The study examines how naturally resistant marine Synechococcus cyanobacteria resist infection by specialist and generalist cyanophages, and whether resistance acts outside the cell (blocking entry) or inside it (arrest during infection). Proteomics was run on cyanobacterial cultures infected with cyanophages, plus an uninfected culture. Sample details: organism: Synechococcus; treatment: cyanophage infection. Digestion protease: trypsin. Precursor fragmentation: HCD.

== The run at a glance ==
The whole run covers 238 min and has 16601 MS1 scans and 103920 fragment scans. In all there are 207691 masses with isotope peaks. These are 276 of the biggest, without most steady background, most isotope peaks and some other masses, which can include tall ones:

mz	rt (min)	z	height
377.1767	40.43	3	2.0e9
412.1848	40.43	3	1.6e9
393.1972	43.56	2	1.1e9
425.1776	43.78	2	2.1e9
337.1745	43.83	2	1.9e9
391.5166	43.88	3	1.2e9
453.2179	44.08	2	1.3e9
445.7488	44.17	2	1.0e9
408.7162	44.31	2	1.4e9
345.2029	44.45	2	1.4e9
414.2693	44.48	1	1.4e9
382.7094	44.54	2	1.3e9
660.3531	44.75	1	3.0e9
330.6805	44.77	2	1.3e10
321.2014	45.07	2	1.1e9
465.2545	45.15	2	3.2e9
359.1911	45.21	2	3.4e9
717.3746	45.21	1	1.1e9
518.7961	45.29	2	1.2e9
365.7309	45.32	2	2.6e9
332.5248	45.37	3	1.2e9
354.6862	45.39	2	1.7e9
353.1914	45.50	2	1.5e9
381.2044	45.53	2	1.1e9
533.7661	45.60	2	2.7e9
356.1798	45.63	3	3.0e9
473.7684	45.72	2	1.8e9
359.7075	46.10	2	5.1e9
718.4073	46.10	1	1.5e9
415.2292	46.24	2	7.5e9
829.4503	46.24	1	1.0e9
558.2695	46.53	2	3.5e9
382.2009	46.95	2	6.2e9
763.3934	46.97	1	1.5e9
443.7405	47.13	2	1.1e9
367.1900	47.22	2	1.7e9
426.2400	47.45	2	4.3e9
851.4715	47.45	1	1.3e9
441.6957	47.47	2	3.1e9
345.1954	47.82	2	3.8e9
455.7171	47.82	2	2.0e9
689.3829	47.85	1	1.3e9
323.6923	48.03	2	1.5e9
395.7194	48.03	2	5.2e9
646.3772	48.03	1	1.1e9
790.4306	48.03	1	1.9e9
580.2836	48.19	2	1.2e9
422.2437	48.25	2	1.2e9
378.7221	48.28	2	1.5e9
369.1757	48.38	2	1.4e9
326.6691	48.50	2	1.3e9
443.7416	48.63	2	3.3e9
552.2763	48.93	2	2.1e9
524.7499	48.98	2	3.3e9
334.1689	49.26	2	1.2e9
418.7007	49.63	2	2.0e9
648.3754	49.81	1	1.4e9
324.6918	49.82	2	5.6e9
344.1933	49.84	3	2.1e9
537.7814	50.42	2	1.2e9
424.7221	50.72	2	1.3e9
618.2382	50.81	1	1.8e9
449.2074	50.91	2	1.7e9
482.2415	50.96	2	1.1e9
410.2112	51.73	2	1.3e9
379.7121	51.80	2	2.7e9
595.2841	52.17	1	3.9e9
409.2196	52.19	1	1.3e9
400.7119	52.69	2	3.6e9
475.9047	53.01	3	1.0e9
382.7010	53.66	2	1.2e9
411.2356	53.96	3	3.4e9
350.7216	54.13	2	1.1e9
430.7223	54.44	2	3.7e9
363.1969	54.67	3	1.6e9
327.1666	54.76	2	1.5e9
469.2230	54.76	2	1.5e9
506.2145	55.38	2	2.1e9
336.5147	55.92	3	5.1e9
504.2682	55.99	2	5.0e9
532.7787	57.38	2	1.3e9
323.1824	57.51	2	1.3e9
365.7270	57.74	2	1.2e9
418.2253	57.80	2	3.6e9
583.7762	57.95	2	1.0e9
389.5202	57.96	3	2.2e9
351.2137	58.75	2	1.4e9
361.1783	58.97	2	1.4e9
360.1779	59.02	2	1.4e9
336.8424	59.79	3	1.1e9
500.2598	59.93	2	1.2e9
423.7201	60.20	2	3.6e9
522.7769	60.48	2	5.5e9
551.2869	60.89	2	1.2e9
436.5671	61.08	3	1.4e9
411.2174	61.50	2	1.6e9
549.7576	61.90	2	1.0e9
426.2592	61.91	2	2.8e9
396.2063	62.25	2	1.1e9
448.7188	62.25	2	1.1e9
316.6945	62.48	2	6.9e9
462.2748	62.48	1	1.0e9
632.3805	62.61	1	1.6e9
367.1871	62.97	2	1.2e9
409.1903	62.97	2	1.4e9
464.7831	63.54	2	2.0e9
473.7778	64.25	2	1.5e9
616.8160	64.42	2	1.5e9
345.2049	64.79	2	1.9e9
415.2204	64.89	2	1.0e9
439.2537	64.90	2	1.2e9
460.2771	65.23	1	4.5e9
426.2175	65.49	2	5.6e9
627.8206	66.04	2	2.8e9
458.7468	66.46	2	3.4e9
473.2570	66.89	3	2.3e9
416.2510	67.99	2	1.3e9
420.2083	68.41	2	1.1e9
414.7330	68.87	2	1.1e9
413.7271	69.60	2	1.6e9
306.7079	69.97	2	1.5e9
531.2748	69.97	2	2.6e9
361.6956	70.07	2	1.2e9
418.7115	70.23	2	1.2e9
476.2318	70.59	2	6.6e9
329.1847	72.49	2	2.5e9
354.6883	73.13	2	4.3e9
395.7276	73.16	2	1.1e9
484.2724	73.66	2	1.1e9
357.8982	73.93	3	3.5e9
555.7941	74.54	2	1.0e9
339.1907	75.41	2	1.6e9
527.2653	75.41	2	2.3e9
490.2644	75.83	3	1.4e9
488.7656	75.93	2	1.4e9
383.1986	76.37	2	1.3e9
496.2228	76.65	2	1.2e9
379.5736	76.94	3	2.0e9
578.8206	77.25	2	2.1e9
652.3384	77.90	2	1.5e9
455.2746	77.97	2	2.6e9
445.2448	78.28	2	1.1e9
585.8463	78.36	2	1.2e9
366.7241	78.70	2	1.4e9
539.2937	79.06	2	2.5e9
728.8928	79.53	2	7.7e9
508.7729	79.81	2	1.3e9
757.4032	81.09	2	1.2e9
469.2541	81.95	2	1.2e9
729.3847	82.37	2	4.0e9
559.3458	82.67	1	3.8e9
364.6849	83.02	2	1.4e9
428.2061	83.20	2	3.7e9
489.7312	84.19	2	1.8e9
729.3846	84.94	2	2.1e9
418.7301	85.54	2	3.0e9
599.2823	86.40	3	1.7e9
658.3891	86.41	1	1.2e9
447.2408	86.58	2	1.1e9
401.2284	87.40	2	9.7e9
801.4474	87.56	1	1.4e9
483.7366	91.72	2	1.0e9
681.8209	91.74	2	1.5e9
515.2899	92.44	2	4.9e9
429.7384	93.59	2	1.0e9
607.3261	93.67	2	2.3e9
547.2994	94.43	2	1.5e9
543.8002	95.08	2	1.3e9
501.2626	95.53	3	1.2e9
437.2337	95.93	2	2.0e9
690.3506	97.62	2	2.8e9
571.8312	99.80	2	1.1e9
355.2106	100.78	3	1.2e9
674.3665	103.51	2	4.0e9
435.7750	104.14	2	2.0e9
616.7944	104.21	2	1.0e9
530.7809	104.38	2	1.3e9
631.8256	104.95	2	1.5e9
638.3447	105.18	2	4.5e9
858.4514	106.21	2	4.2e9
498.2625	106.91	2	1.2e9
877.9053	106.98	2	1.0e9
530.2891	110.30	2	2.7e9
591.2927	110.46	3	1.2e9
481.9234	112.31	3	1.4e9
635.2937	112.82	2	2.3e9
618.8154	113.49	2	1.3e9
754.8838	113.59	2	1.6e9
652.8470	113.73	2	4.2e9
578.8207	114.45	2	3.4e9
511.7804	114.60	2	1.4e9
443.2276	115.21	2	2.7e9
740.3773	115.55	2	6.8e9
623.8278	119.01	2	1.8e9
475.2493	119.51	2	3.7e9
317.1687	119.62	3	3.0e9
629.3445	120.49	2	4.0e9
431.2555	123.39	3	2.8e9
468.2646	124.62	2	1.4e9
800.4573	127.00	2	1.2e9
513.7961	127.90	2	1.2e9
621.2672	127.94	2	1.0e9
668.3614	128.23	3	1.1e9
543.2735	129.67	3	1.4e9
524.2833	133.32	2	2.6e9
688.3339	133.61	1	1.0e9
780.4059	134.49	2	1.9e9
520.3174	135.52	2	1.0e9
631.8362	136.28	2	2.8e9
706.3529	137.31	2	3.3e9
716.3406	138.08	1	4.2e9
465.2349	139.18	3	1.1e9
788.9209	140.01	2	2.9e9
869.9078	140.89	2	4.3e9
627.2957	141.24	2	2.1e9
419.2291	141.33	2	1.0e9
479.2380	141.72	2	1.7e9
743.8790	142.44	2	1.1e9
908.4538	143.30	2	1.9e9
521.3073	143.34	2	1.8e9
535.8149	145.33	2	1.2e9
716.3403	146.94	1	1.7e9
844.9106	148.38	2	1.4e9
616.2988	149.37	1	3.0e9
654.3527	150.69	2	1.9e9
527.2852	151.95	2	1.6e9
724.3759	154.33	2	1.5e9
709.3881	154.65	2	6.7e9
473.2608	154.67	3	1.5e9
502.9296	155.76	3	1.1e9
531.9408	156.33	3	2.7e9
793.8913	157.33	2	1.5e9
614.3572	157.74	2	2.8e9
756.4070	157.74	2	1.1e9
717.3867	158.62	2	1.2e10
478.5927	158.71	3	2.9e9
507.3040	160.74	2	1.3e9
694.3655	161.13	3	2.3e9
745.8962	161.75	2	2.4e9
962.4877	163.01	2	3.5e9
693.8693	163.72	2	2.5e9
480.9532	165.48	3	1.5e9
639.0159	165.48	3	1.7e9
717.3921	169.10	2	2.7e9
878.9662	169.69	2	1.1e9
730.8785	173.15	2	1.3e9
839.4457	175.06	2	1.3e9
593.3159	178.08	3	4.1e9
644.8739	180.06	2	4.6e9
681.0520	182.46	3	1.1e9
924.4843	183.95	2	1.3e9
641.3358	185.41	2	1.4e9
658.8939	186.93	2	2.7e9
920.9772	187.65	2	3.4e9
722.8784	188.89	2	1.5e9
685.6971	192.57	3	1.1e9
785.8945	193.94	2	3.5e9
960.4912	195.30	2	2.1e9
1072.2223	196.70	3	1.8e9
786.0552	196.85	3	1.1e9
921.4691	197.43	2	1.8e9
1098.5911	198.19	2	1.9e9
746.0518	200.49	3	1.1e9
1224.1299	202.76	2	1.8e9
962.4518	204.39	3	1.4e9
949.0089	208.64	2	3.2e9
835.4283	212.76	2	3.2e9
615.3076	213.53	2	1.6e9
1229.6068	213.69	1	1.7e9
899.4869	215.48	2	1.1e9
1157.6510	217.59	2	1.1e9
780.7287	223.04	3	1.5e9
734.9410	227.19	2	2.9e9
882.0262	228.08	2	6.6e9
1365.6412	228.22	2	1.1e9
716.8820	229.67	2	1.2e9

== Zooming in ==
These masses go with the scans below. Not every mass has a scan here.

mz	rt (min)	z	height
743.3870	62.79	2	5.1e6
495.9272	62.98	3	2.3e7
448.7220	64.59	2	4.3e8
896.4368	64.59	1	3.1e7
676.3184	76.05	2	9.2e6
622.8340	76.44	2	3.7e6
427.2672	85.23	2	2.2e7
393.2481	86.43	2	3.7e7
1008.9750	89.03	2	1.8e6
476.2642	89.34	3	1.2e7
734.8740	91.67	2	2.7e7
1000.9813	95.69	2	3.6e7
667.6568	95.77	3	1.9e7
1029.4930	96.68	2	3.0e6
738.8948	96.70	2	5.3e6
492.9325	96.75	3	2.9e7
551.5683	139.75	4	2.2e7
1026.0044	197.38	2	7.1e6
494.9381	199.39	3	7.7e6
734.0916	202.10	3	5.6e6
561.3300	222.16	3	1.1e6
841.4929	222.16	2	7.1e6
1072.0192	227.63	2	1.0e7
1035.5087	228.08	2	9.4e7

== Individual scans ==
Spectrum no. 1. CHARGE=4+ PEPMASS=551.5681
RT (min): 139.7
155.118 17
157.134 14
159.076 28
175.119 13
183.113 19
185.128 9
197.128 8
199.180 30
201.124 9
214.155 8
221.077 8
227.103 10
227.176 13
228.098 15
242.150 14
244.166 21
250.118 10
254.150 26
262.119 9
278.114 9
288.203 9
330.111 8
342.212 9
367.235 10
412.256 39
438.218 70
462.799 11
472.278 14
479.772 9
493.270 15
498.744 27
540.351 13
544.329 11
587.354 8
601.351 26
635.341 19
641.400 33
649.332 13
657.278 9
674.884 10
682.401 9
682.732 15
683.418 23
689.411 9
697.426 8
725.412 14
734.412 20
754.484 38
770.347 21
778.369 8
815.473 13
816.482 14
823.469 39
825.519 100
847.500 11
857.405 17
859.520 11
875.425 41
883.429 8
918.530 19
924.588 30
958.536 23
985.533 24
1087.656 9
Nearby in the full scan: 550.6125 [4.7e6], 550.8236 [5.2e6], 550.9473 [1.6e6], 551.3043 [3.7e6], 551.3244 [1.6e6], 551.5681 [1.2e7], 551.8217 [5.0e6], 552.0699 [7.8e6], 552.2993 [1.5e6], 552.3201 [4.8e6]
Best candidate: ASSAIKPVTFNYVALTKPAPK, 99%
Labelled peaks: 157.13 is internal-AI-CO; 159.08 is b2; 183.11 is internal-VT-H2O; 185.13 is internal-AI; 197.13 is internal-PV; 201.12 is internal-VT; 228.10 is b3-H2O; 244.17 is y2; 250.12 is internal-NY-CO; 262.12 is internal-FN; 278.11 is internal-NY; 412.26 is y4; 462.80 is y9^2+; 493.27 is b10-NH3^2+; 540.35 is y5; 544.33 is y10^2+; 601.35 is y11^2+; 641.40 is y6; 674.88 is y12^2+; 682.40 is y19^3+; 682.73 is y19^3+ M+1; 725.41 is y13^2+; 754.48 is y7; 823.47 is y15^2+; 825.52 is y8; 924.59 is y9; 985.53 is b10-NH3; 1087.66 is y10

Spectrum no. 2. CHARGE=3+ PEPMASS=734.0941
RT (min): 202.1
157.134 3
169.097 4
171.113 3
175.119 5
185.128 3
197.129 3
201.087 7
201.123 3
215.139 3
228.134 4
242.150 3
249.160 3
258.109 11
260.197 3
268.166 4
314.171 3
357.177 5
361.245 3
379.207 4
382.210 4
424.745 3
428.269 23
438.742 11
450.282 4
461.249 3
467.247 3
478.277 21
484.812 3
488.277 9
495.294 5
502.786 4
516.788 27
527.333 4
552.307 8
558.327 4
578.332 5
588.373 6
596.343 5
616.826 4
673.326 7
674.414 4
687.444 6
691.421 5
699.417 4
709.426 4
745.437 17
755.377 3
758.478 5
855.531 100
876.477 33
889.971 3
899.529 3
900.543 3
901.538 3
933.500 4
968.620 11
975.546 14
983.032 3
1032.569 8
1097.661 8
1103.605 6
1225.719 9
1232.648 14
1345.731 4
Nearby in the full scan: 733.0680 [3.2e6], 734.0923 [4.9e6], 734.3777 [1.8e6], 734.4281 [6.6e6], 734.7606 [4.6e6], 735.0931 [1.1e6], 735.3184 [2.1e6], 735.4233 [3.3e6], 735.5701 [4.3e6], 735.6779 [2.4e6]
Best candidate: AGLHVPVAMVGAELPAVNLTIK, 90%
Labelled peaks: 169.10 is internal-PA; 171.11 is internal-GL; 197.13 is internal-VP; 201.09 is internal-AE; 215.14 is internal-LT; 228.13 is internal-NL; 242.15 is b3; 258.11 is internal-GAE; 260.20 is y2; 268.17 is internal-PVA; 314.17 is internal-AEL; 357.18 is internal-VGAE; 361.25 is y3; 379.21 is b4; 382.21 is internal-PAVN; 428.27 is y8^2+; 438.74 is b9^2+; 450.28 is a5; 478.28 is b5; 484.81 is y9^2+; 488.28 is b10^2+; 495.29 is internal-PAVNL; 516.79 is b11^2+; 552.31 is b12^2+; 588.37 is y5; 596.34 is internal-PAVNLT; 616.83 is b13^2+; 687.44 is y6; 745.44 is b8; 758.48 is y7; 855.53 is y8; 876.48 is b9; 968.62 is y9; 975.55 is b10; 1032.57 is b11; 1097.66 is y10; 1103.61 is b12; 1225.72 is y12; 1232.65 is b13; 1345.73 is b14

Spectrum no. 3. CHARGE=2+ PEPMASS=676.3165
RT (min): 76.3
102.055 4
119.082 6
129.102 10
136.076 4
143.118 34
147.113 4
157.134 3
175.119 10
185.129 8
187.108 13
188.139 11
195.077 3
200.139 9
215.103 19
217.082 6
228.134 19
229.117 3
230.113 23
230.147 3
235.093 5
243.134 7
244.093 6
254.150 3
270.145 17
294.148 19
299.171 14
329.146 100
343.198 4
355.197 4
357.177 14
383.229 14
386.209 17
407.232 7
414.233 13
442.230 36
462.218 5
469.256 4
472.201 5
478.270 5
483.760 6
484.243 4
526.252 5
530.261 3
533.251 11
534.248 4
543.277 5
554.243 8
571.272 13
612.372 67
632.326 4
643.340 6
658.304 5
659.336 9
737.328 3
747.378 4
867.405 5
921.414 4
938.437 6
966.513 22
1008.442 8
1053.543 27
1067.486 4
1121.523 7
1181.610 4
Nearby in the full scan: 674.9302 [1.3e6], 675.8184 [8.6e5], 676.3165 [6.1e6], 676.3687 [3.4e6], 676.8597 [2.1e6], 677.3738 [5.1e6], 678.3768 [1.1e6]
Best candidate: TQLSSSDVPGM[Oxidation]GR as its M+1 isotope, 45%; TQLSSSDVP[Oxidation]GMGR as its M+1 isotope, 20%
Positional isomers that this scan does not fully resolve.
Labelled peaks, assuming the first: 175.12 is y1; 230.11 is b2; 343.20 is b3; 533.25 is y5; 921.41 is y9; 1008.44 is y10; 1121.52 is y11

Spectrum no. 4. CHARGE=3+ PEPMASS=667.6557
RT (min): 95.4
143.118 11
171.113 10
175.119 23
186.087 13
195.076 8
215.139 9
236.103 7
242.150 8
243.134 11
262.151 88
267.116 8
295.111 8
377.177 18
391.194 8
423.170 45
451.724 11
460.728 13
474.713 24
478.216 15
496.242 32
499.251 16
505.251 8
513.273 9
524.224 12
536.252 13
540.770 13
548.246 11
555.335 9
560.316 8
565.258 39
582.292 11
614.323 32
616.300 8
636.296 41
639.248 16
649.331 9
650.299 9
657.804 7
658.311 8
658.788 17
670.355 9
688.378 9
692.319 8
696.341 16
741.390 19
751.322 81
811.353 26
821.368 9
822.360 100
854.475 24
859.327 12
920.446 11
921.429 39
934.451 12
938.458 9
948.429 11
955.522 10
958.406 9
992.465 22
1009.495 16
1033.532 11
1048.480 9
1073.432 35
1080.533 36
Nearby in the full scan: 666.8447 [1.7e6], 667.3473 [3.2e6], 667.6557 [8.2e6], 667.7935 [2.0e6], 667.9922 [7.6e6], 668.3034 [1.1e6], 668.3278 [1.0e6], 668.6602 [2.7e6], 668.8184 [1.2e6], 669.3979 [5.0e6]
Best candidate: LEGQAPAPSSAAVADASSSER, 99%
Labelled peaks: 143.12 is internal-AV-CO; 171.11 is internal-AV; 175.12 is y1; 186.09 is internal-GQ; 215.14 is a2; 242.15 is internal-AAV; 243.13 is b2; 391.19 is y3; 499.25 is b5; 565.26 is y5; 636.30 is y6; 649.33 is b7-H2O; 751.32 is y7; 822.36 is y8; 920.45 is b10-H2O; 921.43 is y9; 938.46 is b10; 992.47 is y10; 1009.50 is b11; 1080.53 is b12

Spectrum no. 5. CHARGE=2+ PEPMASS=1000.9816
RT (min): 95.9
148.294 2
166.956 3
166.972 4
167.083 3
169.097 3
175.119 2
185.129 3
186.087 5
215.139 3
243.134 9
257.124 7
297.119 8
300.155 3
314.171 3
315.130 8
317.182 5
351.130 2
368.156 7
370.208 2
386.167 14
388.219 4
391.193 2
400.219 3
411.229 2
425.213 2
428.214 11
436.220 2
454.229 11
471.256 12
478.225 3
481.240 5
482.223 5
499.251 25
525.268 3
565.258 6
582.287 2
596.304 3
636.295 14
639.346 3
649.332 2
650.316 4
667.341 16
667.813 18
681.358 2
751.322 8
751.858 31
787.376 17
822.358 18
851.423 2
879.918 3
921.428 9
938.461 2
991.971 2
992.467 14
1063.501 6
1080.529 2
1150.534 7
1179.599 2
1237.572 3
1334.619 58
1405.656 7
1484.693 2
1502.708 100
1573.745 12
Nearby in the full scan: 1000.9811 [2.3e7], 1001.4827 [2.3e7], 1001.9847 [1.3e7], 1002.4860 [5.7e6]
The same neutral mass as scan 4, in a different charge state. Shared peaks include that scan's y1, y3, y5, y6, y7, y8, y9 and y10.
Best candidate: LEGQAPAPSSAAVADASSSER, 99%
Labelled peaks: 169.10 is internal-AP; 175.12 is y1; 186.09 is internal-GQ; 215.14 is a2; 243.13 is b2; 257.12 is internal-GQA; 297.12 is internal-EGQ-H2O; 300.16 is b3; 315.13 is internal-EGQ; 386.17 is internal-EGQA; 391.19 is y3; 400.22 is a4; 428.21 is b4; 471.26 is a5; 478.23 is y4; 481.24 is b5-H2O; 482.22 is b5-NH3; 499.25 is b5; 565.26 is y5; 596.30 is b6; 636.30 is y6; 639.35 is a7; 649.33 is b7-H2O; 650.32 is b7-NH3; 667.34 is b7; 667.81 is y14^2+; 751.32 is y7; 751.86 is y16^2+; 787.38 is y17^2+; 822.36 is y8; 851.42 is b9; 879.92 is y19^2+; 921.43 is y9; 938.46 is b10; 991.97 is prec-H2O^2+; 992.47 is y10; 1063.50 is y11; 1080.53 is b12; 1150.53 is y12; 1179.60 is b13; 1237.57 is y13; 1334.62 is y14; 1405.66 is y15; 1484.69 is y16-H2O; 1502.71 is y16; 1573.75 is y17

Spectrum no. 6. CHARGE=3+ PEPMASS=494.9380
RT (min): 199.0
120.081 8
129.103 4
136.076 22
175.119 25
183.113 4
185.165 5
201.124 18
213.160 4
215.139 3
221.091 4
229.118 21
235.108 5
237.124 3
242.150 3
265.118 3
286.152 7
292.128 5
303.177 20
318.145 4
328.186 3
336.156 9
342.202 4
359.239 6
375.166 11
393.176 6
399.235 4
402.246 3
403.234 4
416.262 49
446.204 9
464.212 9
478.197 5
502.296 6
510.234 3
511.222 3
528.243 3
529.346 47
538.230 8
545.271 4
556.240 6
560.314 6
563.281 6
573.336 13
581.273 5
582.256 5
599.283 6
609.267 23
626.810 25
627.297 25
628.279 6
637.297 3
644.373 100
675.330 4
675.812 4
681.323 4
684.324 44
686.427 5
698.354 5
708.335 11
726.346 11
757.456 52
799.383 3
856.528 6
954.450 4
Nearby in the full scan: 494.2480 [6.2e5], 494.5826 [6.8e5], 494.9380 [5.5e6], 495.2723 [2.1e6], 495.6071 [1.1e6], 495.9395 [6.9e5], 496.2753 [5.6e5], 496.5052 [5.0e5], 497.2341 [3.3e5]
Best candidate: YGATYAVLDILQR, 99%
Labelled peaks: 136.08 is imm. Y; 175.12 is y1; 185.17 is internal-VL-CO; 201.12 is internal-LD-CO; 213.16 is internal-VL; 221.09 is b2; 229.12 is internal-LD; 235.11 is internal-YA; 237.12 is internal-TY-CO; 242.15 is internal-LQ; 265.12 is internal-TY; 286.15 is y2-NH3; 292.13 is b3; 303.18 is y2; 318.15 is internal-ATY-H2O; 328.19 is internal-VLD; 336.16 is internal-ATY; 342.20 is internal-LDI; 375.17 is b4-H2O; 393.18 is b4; 399.24 is y3-NH3; 416.26 is y3; 528.24 is a5; 529.35 is y4; 538.23 is b5-H2O; 556.24 is b5; 609.27 is b6-H2O; 644.37 is y5; 698.35 is a7; 708.34 is b7-H2O; 726.35 is b7; 757.46 is y6; 856.53 is y7; 954.45 is b9

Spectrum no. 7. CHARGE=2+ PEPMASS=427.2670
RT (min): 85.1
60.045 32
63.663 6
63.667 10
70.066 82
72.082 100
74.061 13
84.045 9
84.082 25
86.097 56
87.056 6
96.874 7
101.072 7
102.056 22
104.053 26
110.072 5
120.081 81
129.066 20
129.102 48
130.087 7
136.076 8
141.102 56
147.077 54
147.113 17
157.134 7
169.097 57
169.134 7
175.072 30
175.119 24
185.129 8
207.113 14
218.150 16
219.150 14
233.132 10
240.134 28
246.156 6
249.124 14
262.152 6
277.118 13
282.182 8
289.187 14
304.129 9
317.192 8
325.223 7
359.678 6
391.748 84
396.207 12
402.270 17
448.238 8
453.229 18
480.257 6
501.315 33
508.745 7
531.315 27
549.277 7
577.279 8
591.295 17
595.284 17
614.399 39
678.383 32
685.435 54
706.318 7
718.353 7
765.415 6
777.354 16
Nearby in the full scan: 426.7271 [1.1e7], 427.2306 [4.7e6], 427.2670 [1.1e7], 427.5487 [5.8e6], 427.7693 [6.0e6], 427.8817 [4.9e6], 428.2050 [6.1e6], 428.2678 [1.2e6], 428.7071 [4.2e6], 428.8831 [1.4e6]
Best candidate: APALVQVR, 98%
Labelled peaks: 70.07 is imm. P; 72.08 is imm. V; 84.05 is imm. Q-NH3; 86.10 is imm. L/I; 101.07 is imm. Q; 141.10 is a2; 157.13 is internal-AL-CO; 169.10 is b2; 175.12 is y1; 185.13 is internal-AL; 240.13 is b3; 282.18 is internal-PAL; 391.75 is y7^2+; 501.32 is y4; 614.40 is y5; 685.44 is y6
Likely co-fragmented peptide: SSFELAAK [z=2] - 147.11 is y1; 175.07 is b2; 218.15 is y2; 289.19 is y3; 402.27 is y4; 531.32 is y5; 678.38 is y6; 765.42 is y7

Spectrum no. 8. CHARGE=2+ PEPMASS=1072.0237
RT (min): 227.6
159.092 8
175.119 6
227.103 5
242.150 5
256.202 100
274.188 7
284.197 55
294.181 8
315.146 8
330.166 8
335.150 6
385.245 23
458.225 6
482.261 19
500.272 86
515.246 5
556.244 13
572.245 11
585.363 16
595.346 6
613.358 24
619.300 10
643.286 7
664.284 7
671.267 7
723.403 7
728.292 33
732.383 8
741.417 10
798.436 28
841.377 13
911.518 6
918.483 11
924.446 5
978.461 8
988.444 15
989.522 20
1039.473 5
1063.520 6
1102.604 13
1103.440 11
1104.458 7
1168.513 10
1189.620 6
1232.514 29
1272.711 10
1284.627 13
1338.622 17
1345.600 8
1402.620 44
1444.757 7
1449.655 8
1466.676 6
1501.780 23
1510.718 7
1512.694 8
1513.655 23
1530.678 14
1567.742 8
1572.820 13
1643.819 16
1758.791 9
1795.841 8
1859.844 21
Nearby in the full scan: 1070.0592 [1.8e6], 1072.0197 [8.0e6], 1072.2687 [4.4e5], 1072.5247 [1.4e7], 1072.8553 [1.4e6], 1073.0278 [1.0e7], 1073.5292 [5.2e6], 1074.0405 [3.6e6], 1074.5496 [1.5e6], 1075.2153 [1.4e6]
Best candidate: [Carbamidomethyl]-ILTDIQGIEDFLGDM[Oxidation]DFK, 60%; [Carbamidomethyl]-ILTDIQGLEDFLGDM[Oxidation]DFK, 10%
Leucine and isoleucine cannot be told apart here.
Labelled peaks, assuming the first: 242.15 is internal-IQ; 256.20 is a2; 284.20 is b2; 294.18 is y2; 330.17 is internal-LTD; 385.25 is b3; 458.23 is internal-TDIQ; 482.26 is b4-H2O; 500.27 is b4; 556.24 is y4; 585.36 is a5; 595.35 is b5-H2O; 613.36 is b5; 671.27 is y5; 723.40 is b6-H2O; 728.29 is y6; 741.42 is b6; 798.44 is b7; 841.38 is y7; 911.52 is b8; 924.45 is y8-CH4SO; 988.44 is y8; 1039.47 is y9-CH4SO; 1168.51 is y10-CH4SO; 1232.51 is y10; 1338.62 is y12-CH4SO; 1345.60 is y11; 1402.62 is y12; 1466.68 is y13-CH4SO; 1513.66 is y13-NH3; 1530.68 is y13; 1758.79 is y15; 1795.84 is y16-CH4SO; 1859.84 is y16

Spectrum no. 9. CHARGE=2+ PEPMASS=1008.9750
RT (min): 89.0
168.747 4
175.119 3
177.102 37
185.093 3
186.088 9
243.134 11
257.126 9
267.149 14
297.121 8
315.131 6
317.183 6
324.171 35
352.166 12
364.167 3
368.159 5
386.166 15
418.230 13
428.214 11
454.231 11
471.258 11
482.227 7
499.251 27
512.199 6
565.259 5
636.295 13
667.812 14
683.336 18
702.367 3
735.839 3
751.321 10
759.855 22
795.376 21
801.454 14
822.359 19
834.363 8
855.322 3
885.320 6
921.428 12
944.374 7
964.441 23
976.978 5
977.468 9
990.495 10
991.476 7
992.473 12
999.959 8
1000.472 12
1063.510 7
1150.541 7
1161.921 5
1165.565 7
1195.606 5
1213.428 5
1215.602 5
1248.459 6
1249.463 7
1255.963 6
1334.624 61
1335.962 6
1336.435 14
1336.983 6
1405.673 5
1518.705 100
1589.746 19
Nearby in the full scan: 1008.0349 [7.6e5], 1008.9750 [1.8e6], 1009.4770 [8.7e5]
Compared with scan 5, this peptide measures about 15.99 Da heavier. Recurring here: scan 5's y8, y9, y10, y11, y12, y14, y14^2+ and y15. Moved by the same mass, divided by the ion's charge: that scan's b7 to 683.34, b13 to 1195.61, y16 to 1518.71, y16^2+ to 759.86, y17 to 1589.75.
Best candidate: LEGQAP[Oxidation]APSSAAVADASSSER, 90%
Labelled peaks: 175.12 is y1; 185.09 is internal-AP[Oxidation]; 186.09 is internal-GQ; 243.13 is b2; 257.13 is internal-GQA; 297.12 is internal-EGQ-H2O; 315.13 is internal-EGQ; 386.17 is internal-EGQA; 428.21 is b4; 471.26 is a5; 482.23 is b5-NH3; 499.25 is b5; 565.26 is y5; 636.30 is y6; 667.81 is y14^2+; 683.34 is b7; 751.32 is y7; 759.86 is y16^2+; 795.38 is y17^2+; 822.36 is y8; 921.43 is y9; 992.47 is y10; 1000.47 is prec-NH3^2+; 1063.51 is y11; 1150.54 is y12; 1195.61 is b13; 1334.62 is y14; 1405.67 is y15; 1518.71 is y16; 1589.75 is y17

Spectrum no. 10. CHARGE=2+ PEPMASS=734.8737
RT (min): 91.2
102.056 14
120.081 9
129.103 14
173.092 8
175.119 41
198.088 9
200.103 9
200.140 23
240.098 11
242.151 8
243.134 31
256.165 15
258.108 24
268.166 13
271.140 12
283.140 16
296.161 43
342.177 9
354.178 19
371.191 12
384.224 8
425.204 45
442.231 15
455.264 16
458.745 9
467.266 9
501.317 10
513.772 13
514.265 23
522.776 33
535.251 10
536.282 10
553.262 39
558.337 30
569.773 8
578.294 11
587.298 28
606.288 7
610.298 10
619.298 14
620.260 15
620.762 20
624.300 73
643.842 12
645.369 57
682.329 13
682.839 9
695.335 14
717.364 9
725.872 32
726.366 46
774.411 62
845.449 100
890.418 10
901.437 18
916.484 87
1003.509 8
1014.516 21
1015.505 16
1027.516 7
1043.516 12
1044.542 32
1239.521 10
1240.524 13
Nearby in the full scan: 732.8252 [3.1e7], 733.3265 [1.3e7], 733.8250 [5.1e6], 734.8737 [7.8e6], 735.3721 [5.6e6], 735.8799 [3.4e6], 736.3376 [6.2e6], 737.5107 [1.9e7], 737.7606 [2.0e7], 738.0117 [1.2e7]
Best candidate: [Gln->pyro-Glu]-QALEQAAESGPTKR, 99%
Labelled peaks: 102.06 is imm. E; 175.12 is y1; 200.10 is internal-QA; 240.10 is internal-EQ-H2O; 243.13 is internal-LE; 258.11 is internal-EQ; 268.17 is a3; 271.14 is internal-QAA; 296.16 is b3; 371.19 is internal-LEQ; 384.22 is internal-GPTK; 425.20 is b4; 442.23 is internal-ALEQ; 458.75 is y9^2+; 501.32 is y4; 513.77 is y10-H2O^2+; 514.27 is y10-NH3^2+; 522.78 is y10^2+; 535.25 is b5-H2O; 553.26 is b5; 558.34 is y5; 578.29 is y11-H2O^2+; 587.30 is y11^2+; 606.29 is b6-H2O; 624.30 is b6; 643.84 is y12^2+; 645.37 is y6; 695.34 is b7; 725.87 is prec-H2O^2+; 726.37 is prec-NH3^2+; 774.41 is y7; 845.45 is y8; 916.48 is y9; 1027.52 is y10-NH3; 1044.54 is y10

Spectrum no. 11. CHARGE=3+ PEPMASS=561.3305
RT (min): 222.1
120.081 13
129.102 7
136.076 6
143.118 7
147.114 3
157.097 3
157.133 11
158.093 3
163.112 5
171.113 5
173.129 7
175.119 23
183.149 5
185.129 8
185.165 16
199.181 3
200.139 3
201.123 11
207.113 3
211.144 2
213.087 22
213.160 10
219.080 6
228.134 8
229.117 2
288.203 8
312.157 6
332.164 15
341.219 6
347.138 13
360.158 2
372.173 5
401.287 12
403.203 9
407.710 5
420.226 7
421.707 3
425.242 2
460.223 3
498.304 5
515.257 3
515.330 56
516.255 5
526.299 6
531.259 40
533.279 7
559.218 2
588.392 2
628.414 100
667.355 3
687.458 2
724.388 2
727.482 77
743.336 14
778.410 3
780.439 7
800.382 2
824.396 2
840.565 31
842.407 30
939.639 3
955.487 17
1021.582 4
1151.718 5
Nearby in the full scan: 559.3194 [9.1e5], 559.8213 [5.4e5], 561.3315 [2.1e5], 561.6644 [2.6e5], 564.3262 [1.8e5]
Best candidate: ALM[Oxidation]AQPDVLVINLLR, 99%
Labelled peaks: 157.13 is a2; 158.09 is y1-NH3; 175.12 is y1; 185.13 is b2; 185.17 is internal-VL-CO; 200.14 is internal-IN-CO; 213.09 is internal-PD; 213.16 is internal-VL; 219.08 is internal-M[Oxidation]A; 228.13 is internal-IN; 288.20 is y2; 312.16 is internal-PDV; 332.16 is b3; 341.22 is internal-INL; 347.14 is internal-M[Oxidation]AQ; 401.29 is y3; 403.20 is b4; 425.24 is internal-PDVL; 460.22 is internal-LM[Oxidation]AQ; 498.30 is y4-NH3; 515.33 is y4; 531.26 is b5; 628.41 is y5; 727.48 is y6; 743.34 is b7; 778.41 is b8-CH4SO; 824.40 is b8-H2O; 840.57 is y7; 842.41 is b8; 939.64 is y8; 955.49 is b9; 1151.72 is y10

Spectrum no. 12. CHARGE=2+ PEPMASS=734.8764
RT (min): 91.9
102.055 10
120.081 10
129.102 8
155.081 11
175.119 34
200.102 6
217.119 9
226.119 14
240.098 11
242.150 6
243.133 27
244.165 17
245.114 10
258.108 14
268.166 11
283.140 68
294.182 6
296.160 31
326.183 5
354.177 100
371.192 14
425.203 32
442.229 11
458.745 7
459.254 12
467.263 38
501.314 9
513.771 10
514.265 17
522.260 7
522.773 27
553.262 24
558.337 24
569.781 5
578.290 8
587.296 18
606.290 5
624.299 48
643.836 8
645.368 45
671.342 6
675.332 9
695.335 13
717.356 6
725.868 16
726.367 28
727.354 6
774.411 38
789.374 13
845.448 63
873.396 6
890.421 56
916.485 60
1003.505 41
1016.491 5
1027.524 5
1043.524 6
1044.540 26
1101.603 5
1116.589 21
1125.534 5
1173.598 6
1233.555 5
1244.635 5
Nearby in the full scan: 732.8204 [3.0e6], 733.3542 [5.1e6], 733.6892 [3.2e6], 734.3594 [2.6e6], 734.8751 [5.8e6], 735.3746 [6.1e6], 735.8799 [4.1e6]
The same precursor as scan 10. Shared peaks include that scan's y7, y8, y9, y9^2+, y10, y10^2+, y11^2+ and y12^2+.
Best candidate: [Gln->pyro-Glu]-QALEQAAESGPTKR, 99%
Labelled peaks: 102.06 is imm. E; 155.08 is a2; 175.12 is y1; 200.10 is internal-QA; 240.10 is internal-EQ-H2O; 243.13 is internal-LE; 258.11 is internal-EQ; 268.17 is a3; 296.16 is b3; 371.19 is internal-LEQ; 425.20 is b4; 442.23 is internal-ALEQ; 458.75 is y9^2+; 501.31 is y4; 513.77 is y10-H2O^2+; 514.27 is y10-NH3^2+; 522.77 is y10^2+; 553.26 is b5; 558.34 is y5; 578.29 is y11-H2O^2+; 587.30 is y11^2+; 606.29 is b6-H2O; 624.30 is b6; 643.84 is y12^2+; 645.37 is y6; 695.34 is b7; 725.87 is prec-H2O^2+; 726.37 is prec-H2O^2+ M+1; 774.41 is y7; 845.45 is y8; 916.49 is y9; 1027.52 is y10-NH3; 1044.54 is y10

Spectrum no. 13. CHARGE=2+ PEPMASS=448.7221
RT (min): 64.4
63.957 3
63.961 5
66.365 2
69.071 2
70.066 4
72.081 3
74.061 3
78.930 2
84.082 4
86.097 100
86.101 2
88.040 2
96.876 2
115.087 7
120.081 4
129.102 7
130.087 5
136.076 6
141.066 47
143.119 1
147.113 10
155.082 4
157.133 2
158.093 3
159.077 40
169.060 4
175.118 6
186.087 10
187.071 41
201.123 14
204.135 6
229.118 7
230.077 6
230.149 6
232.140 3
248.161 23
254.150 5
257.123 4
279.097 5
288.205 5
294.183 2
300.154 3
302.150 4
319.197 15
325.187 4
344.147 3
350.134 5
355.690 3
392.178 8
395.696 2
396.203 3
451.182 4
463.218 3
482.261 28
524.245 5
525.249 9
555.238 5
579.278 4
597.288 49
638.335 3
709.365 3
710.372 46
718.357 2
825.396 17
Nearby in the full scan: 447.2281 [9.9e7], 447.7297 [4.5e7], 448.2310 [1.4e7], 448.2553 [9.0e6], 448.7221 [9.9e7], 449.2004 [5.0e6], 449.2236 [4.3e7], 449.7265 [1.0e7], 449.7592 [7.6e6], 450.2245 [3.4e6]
Best candidate: ADIDYATK, 99%
Labelled peaks: 74.06 is imm. T; 84.08 is imm. K-NH3; 86.10 is imm. L/I; 88.04 is imm. D; 129.10 is y1-H2O; 130.09 is y1-NH3; 136.08 is imm. Y; 147.11 is y1; 159.08 is a2; 169.06 is b2-H2O; 187.07 is b2; 201.12 is internal-DI-CO; 229.12 is internal-DI; 230.15 is y2-H2O; 248.16 is y2; 279.10 is internal-DY; 300.15 is b3; 319.20 is y3; 344.15 is internal-DID; 350.13 is internal-DYA; 355.69 is y6^2+; 451.18 is internal-DYAT; 463.22 is internal-IDYA; 482.26 is y4; 579.28 is y5-H2O; 597.29 is y5; 710.37 is y6; 825.40 is y7

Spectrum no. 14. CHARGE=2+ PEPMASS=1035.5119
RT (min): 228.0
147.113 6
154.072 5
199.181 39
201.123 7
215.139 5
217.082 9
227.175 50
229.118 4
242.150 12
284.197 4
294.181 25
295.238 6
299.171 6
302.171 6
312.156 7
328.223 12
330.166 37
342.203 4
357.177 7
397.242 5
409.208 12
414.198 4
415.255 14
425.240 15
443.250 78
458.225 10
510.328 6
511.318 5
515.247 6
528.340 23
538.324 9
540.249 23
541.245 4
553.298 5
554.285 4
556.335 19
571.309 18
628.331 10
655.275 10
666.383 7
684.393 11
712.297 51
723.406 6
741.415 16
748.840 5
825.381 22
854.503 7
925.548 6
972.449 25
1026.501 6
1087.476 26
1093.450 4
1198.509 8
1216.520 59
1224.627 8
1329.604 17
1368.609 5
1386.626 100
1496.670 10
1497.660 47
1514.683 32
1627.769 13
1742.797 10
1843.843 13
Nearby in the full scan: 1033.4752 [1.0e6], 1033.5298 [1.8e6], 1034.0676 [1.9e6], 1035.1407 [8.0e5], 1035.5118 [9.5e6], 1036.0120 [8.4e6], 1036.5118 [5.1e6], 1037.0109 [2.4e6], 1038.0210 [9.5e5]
Best candidate: ILTDIQGIEDFLGDMDFK, 80%; ILTDIQGLEDFLGDMDFK, 20%
Leucine and isoleucine cannot be told apart here.
Labelled peaks, assuming the first: 147.11 is y1; 199.18 is a2; 201.12 is internal-DI-CO; 215.14 is internal-LT; 217.08 is internal-TD; 227.18 is b2; 229.12 is internal-DI; 242.15 is internal-IQ; 294.18 is y2; 299.17 is internal-IQG; 312.16 is internal-LTD-H2O; 328.22 is b3; 330.17 is internal-LTD; 357.18 is internal-DIQ; 409.21 is y3; 414.20 is internal-DIQG; 415.26 is a4; 425.24 is b4-H2O; 443.25 is b4; 458.23 is internal-TDIQ; 528.34 is a5; 538.32 is b5-H2O; 540.25 is y4; 556.34 is b5; 655.28 is y5; 666.38 is b6-H2O; 684.39 is b6; 712.30 is y6; 723.41 is b7-H2O; 741.42 is b7; 748.84 is y13-H2O^2+; 825.38 is y7; 854.50 is b8; 972.45 is y8; 1026.50 is prec-H2O^2+; 1087.48 is y9; 1198.51 is y10-H2O; 1216.52 is y10; 1329.60 is y11; 1368.61 is y12-H2O; 1386.63 is y12; 1496.67 is y13-H2O; 1497.66 is y13-NH3; 1514.68 is y13; 1627.77 is y14; 1742.80 is y15; 1843.84 is y16

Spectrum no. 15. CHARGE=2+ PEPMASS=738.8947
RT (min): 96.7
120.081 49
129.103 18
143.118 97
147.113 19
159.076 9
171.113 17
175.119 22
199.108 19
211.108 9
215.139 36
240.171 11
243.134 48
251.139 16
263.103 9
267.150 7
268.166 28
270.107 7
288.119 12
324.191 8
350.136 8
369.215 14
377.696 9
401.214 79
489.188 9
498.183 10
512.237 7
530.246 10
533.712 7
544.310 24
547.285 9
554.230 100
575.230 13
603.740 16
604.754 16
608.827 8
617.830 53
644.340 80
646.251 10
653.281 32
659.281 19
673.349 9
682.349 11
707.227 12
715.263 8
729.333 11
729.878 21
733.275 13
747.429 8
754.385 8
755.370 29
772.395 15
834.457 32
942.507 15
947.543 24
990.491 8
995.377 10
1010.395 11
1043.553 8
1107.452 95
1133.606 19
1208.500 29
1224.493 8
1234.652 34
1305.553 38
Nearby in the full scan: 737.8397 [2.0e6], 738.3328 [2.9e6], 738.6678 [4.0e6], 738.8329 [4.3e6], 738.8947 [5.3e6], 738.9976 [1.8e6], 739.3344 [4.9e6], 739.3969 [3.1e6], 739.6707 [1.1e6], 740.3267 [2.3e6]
Best candidate: LETGELSTEELKK, 99%
Labelled peaks: 129.10 is y1-H2O; 147.11 is y1; 215.14 is a2; 243.13 is b2; 270.11 is internal-ETG-H2O; 288.12 is internal-ETG; 512.24 is b5-H2O; 530.25 is b5; 608.83 is y11-H2O^2+; 617.83 is y11^2+; 673.35 is y12-H2O^2+; 682.35 is y12^2+; 747.43 is y6; 834.46 is y7; 947.54 is y8; 1133.61 is y10; 1234.65 is y11

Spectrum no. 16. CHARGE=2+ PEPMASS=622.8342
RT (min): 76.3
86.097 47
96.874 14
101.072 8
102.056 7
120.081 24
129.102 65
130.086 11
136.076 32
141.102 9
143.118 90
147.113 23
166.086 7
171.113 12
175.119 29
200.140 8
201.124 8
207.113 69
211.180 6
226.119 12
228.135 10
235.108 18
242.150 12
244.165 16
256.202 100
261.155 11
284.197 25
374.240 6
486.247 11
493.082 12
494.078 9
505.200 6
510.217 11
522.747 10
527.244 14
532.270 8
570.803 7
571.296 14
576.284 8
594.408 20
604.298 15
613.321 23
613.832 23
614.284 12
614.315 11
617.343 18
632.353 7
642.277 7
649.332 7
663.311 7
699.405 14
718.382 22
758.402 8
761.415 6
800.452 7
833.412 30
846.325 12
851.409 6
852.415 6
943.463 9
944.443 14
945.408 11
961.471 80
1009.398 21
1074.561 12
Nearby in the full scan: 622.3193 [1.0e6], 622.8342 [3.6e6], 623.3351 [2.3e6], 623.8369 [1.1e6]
Best candidate: [Carbamidomethyl]-LLQDTGTVANR, 70%
Labelled peaks: 86.10 is imm. L/I; 101.07 is imm. Q; 143.12 is a1; 171.11 is b1; 175.12 is y1; 201.12 is internal-TV; 242.15 is internal-LQ; 256.20 is a2; 284.20 is b2; 613.83 is prec-H2O^2+; 614.32 is prec-NH3^2+; 617.34 is y6; 718.38 is y7; 833.41 is y8; 943.46 is y9-H2O; 944.44 is y9-NH3; 961.47 is y9; 1074.56 is y10

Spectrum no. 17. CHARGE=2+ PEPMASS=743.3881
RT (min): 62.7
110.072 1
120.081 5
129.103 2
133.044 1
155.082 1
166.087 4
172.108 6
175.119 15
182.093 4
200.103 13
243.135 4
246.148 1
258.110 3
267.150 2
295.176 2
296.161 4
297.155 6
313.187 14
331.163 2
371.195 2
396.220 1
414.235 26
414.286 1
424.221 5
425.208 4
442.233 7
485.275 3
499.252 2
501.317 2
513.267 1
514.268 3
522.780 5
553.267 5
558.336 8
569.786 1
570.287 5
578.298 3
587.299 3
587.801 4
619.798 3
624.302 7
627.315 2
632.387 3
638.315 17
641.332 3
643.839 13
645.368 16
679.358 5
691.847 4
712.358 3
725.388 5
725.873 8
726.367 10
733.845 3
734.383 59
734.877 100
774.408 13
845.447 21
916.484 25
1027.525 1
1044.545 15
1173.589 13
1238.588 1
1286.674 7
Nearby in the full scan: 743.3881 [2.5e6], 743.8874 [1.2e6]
Against scan 12, the neutral mass is about 17.02 Da heavier. Shared peaks include that scan's y6, y7, y8, y9, y10, y10^2+, y11^2+ and y12^2+. Moved by the same mass: that scan's b3 to 313.19, b4 to 442.23, b5 to 570.29, b6 to 641.33, b7 to 712.36.
Best candidate: QALEQAAESGPTKR, 99%
Labelled peaks: 155.08 is internal-GP; 172.11 is a2; 175.12 is y1; 182.09 is b2-H2O; 200.10 is b2; 243.14 is internal-LE; 258.11 is internal-EQ; 295.18 is b3-H2O; 296.16 is b3-NH3; 313.19 is b3; 371.20 is internal-LEQ; 414.24 is a4; 424.22 is b4-H2O; 425.21 is b4-NH3; 442.23 is b4; 501.32 is y4; 514.27 is y10-NH3^2+; 522.78 is y10^2+; 553.27 is b5-NH3; 558.34 is y5; 570.29 is b5; 578.30 is y11-H2O^2+; 587.30 is y11^2+; 587.80 is y11^2+ M+1; 624.30 is b6-NH3; 641.33 is b6; 643.84 is y12^2+; 645.37 is y6; 679.36 is y13^2+; 712.36 is b7; 734.38 is prec-H2O^2+; 734.88 is prec-NH3^2+; 774.41 is y7; 845.45 is y8; 916.48 is y9; 1027.53 is y10-NH3; 1044.55 is y10; 1173.59 is y11; 1286.67 is y12

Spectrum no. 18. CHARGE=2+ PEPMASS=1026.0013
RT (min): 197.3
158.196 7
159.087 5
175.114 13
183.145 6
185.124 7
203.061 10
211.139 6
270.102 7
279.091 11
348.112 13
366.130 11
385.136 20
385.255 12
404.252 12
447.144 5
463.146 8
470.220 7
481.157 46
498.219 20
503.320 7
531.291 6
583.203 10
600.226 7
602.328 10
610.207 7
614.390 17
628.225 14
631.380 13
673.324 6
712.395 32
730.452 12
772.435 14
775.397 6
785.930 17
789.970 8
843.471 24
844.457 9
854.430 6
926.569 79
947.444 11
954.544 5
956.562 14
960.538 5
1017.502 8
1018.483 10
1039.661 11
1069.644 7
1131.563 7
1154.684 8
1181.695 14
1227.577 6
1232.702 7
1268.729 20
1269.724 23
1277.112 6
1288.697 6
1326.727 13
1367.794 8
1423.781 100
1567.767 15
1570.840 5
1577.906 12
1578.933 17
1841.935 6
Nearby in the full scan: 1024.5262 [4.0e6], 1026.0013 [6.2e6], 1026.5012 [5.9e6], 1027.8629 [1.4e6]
Best candidate: DSYDFPGDDIPVVQVSGLK, 99%
Labelled peaks: 366.13 is b3; 385.14 is internal-PGDD; 404.25 is y4; 463.15 is b4-H2O; 481.16 is b4; 498.22 is internal-PGDDI; 503.32 is y5; 628.23 is b5; 631.38 is y6; 712.40 is y14^2+; 730.45 is y7; 785.93 is y15^2+; 926.57 is y9; 1017.50 is prec-NH3^2+; 1039.66 is y10; 1154.68 is y11; 1326.73 is y13; 1423.78 is y14; 1570.84 is y15

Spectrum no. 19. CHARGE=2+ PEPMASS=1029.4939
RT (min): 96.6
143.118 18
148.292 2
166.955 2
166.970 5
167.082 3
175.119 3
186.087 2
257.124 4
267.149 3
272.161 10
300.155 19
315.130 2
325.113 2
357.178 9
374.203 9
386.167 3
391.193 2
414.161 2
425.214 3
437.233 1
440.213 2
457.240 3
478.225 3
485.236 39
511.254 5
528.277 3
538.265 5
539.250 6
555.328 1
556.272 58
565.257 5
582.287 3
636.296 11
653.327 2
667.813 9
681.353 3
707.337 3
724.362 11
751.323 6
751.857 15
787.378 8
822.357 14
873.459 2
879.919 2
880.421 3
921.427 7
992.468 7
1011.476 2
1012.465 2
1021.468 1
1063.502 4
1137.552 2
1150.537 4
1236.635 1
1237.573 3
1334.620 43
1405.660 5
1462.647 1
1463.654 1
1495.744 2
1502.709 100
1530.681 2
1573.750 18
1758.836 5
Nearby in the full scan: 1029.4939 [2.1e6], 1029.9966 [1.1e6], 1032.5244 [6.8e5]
Best candidate: [Carbamidomethyl]-LEGQAPAPSSAAVADASSSER, 45%; LE[Carbamidomethyl]GQAPAPSSAAVADASSSER, 25%
Positional isomers that this scan does not fully resolve.
Labelled peaks, assuming the first: 143.12 is a1; 175.12 is y1; 186.09 is internal-GQ; 257.12 is internal-GQA; 272.16 is a2; 300.16 is b2; 315.13 is internal-EGQ; 357.18 is b3; 386.17 is internal-EGQA; 391.19 is y3; 440.21 is internal-PAPSS; 457.24 is a4; 478.23 is y4; 485.24 is b4; 511.25 is internal-PAPSSA; 528.28 is a5; 538.27 is b5-H2O; 539.25 is b5-NH3; 556.27 is b5; 565.26 is y5; 636.30 is y6; 653.33 is b6; 667.81 is y14^2+; 707.34 is b7-NH3; 724.36 is b7; 751.32 is y7; 751.86 is y16^2+; 787.38 is y17^2+; 822.36 is y8; 879.92 is y19^2+; 880.42 is y19^2+ M+1; 921.43 is y9; 992.47 is y10; 1063.50 is y11; 1137.55 is b12; 1150.54 is y12; 1236.64 is b13; 1237.57 is y13; 1334.62 is y14; 1405.66 is y15; 1502.71 is y16; 1573.75 is y17; 1758.84 is y19

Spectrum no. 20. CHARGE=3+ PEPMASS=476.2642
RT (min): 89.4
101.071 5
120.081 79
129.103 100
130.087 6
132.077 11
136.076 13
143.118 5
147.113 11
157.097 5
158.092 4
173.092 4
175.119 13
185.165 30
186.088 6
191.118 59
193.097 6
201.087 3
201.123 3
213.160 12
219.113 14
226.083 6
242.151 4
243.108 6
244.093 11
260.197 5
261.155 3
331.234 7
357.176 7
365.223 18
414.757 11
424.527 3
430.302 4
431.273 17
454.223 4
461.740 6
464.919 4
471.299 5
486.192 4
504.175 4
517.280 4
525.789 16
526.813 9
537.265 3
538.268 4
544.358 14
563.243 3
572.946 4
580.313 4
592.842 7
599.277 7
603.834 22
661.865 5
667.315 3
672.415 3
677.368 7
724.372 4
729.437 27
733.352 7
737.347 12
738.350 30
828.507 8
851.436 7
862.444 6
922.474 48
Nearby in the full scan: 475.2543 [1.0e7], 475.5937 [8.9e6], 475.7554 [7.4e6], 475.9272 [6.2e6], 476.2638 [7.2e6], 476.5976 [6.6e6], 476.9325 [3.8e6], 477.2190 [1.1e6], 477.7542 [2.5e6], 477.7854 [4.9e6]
Best candidate: NQDQLVGQIAK[Carbamidomethyl]R, 75%
Labelled peaks: 101.07 is imm. Q; 158.09 is y1-NH3; 175.12 is y1; 226.08 is b2-NH3; 243.11 is b2; 357.18 is internal-DQL; 365.22 is y6^2+; 414.76 is y7^2+; 431.27 is y3; 471.30 is y8^2+; 486.19 is b4; 526.81 is y9-NH3^2+; 544.36 is y4; 592.84 is y10^2+; 599.28 is b5; 672.42 is y5; 729.44 is y6; 738.35 is b7-NH3; 828.51 is y7

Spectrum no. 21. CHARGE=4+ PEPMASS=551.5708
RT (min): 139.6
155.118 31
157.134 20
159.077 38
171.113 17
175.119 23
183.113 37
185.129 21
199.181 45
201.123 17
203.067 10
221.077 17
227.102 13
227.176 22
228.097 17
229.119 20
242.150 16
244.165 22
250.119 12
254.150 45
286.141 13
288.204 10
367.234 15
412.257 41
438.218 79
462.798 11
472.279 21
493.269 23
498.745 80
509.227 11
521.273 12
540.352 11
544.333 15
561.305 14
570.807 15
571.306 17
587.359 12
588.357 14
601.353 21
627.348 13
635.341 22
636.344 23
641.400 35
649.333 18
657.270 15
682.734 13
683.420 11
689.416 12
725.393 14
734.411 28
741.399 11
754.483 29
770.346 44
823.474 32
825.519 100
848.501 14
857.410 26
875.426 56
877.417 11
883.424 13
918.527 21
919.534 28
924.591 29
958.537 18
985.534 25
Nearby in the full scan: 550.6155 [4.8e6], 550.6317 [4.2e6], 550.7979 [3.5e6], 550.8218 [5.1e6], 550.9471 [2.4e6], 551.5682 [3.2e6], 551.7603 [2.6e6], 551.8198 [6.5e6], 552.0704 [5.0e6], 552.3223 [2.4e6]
Same precursor as scan 1 and at about the same time. Shared peaks include that scan's y6, y7, y8, y9, y9^2+, y10^2+, y11^2+ and y15^2+.
Best candidate: ASSAIKPVTFNYVALTKPAPK, 99%
Labelled peaks: 159.08 is b2; 228.10 is b3-H2O; 244.17 is y2; 412.26 is y4; 462.80 is y9^2+; 493.27 is b10-NH3^2+; 540.35 is y5; 544.33 is y10^2+; 601.35 is y11^2+; 641.40 is y6; 725.39 is b14^2+; 754.48 is y7; 823.47 is y15^2+; 825.52 is y8; 924.59 is y9; 985.53 is b10-NH3

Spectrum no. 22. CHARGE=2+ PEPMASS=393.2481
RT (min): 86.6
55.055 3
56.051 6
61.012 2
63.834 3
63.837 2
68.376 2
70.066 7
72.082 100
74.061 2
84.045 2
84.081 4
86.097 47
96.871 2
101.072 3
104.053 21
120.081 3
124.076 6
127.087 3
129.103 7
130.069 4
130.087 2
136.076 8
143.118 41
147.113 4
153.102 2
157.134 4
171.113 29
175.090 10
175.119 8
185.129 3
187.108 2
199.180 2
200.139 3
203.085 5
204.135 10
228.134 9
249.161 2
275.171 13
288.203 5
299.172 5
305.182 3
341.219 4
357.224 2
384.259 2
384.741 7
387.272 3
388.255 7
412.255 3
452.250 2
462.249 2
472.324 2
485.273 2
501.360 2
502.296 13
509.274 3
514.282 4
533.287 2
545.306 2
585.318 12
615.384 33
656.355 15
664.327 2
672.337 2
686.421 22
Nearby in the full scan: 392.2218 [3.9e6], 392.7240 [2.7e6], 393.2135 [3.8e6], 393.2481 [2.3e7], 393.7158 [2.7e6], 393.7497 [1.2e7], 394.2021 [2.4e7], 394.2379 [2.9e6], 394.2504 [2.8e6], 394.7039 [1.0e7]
Best candidate: VALNIAGK, 99%
Labelled peaks: 72.08 is imm. V; 84.08 is imm. K-NH3; 86.10 is imm. L/I; 129.10 is y1-H2O; 130.09 is y1-NH3; 143.12 is a2; 147.11 is y1; 153.10 is b2-H2O; 157.13 is internal-AL-CO; 171.11 is b2; 185.13 is internal-AL; 187.11 is y2-NH3; 200.14 is internal-LN-CO; 204.14 is y2; 228.13 is internal-LN; 275.17 is y3; 299.17 is internal-ALN; 341.22 is internal-LNI; 388.26 is y4; 412.26 is internal-ALNI; 485.27 is y5-NH3; 502.30 is y5; 615.38 is y6; 686.42 is y7

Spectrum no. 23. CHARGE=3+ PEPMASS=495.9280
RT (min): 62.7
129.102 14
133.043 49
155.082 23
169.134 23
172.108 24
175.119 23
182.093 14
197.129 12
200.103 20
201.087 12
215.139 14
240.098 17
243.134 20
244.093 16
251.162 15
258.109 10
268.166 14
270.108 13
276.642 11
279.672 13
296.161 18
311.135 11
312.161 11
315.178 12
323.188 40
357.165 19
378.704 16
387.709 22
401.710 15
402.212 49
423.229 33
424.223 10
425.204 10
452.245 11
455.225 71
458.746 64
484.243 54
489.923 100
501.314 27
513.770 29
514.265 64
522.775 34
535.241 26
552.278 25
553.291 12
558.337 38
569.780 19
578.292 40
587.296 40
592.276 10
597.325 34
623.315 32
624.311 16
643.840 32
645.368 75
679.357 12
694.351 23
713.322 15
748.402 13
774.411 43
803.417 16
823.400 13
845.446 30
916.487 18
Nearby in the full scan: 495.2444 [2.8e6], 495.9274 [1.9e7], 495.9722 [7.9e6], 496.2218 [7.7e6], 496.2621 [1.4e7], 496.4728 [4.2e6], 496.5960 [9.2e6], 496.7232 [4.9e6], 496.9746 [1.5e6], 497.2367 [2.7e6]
Same neutral mass as scan 17, in a different charge state and at about the same time. Shared peaks include scan 17's y6, y7, y8, y9, y10^2+, y11^2+, y12^2+ and y13^2+.
Best candidate: QALEQAAESGPTKR, 99%
Labelled peaks: 155.08 is internal-GP; 172.11 is a2; 175.12 is y1; 182.09 is b2-H2O; 200.10 is b2; 201.09 is internal-AE; 215.14 is internal-LE-CO; 240.10 is internal-EQ-H2O; 243.13 is internal-LE; 251.16 is y4^2+; 258.11 is internal-EQ; 279.67 is y5^2+; 296.16 is b3-NH3; 323.19 is y6^2+; 378.70 is y7-H2O^2+; 387.71 is y7^2+; 423.23 is y8^2+; 424.22 is b4-H2O; 425.20 is b4-NH3; 458.75 is y9^2+; 489.92 is prec-H2O^3+; 501.31 is y4; 513.77 is y10-H2O^2+; 514.27 is y10-NH3^2+; 522.78 is y10^2+; 552.28 is b5-H2O; 558.34 is y5; 578.29 is y11-H2O^2+; 587.30 is y11^2+; 623.32 is b6-H2O; 643.84 is y12^2+; 645.37 is y6; 679.36 is y13^2+; 694.35 is b7-H2O; 774.41 is y7; 823.40 is b8-H2O; 845.45 is y8; 916.49 is y9

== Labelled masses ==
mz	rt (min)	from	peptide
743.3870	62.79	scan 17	QALEQAAESGPTKR
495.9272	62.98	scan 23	QALEQAAESGPTKR
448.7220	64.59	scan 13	ADIDYATK
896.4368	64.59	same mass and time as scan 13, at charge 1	ADIDYATK
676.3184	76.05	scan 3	TQLSSSDVPGM[Oxidation]GR as its M+1 isotope (only a guess)
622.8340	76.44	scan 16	[Carbamidomethyl]-LLQDTGTVANR (uncertain)
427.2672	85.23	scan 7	APALVQVR
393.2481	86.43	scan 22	VALNIAGK
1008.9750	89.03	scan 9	LEGQAP[Oxidation]APSSAAVADASSSER
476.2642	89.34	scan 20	NQDQLVGQIAK[Carbamidomethyl]R (uncertain)
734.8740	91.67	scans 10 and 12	[Gln->pyro-Glu]-QALEQAAESGPTKR
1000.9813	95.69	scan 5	LEGQAPAPSSAAVADASSSER
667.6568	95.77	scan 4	LEGQAPAPSSAAVADASSSER
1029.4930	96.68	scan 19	[Carbamidomethyl]-LEGQAPAPSSAAVADASSSER (only a guess)
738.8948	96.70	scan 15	LETGELSTEELKK
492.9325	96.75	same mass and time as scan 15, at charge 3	LETGELSTEELKK
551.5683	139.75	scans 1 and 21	ASSAIKPVTFNYVALTKPAPK
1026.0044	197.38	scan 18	DSYDFPGDDIPVVQVSGLK
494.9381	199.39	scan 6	YGATYAVLDILQR
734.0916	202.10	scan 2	AGLHVPVAMVGAELPAVNLTIK
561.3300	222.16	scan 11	ALM[Oxidation]AQPDVLVINLLR
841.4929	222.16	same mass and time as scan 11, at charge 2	ALM[Oxidation]AQPDVLVINLLR
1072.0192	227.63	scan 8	[Carbamidomethyl]-ILTDIQGIEDFLGDM[Oxidation]DFK (uncertain)
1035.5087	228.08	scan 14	ILTDIQGIEDFLGDMDFK (I or L uncertain)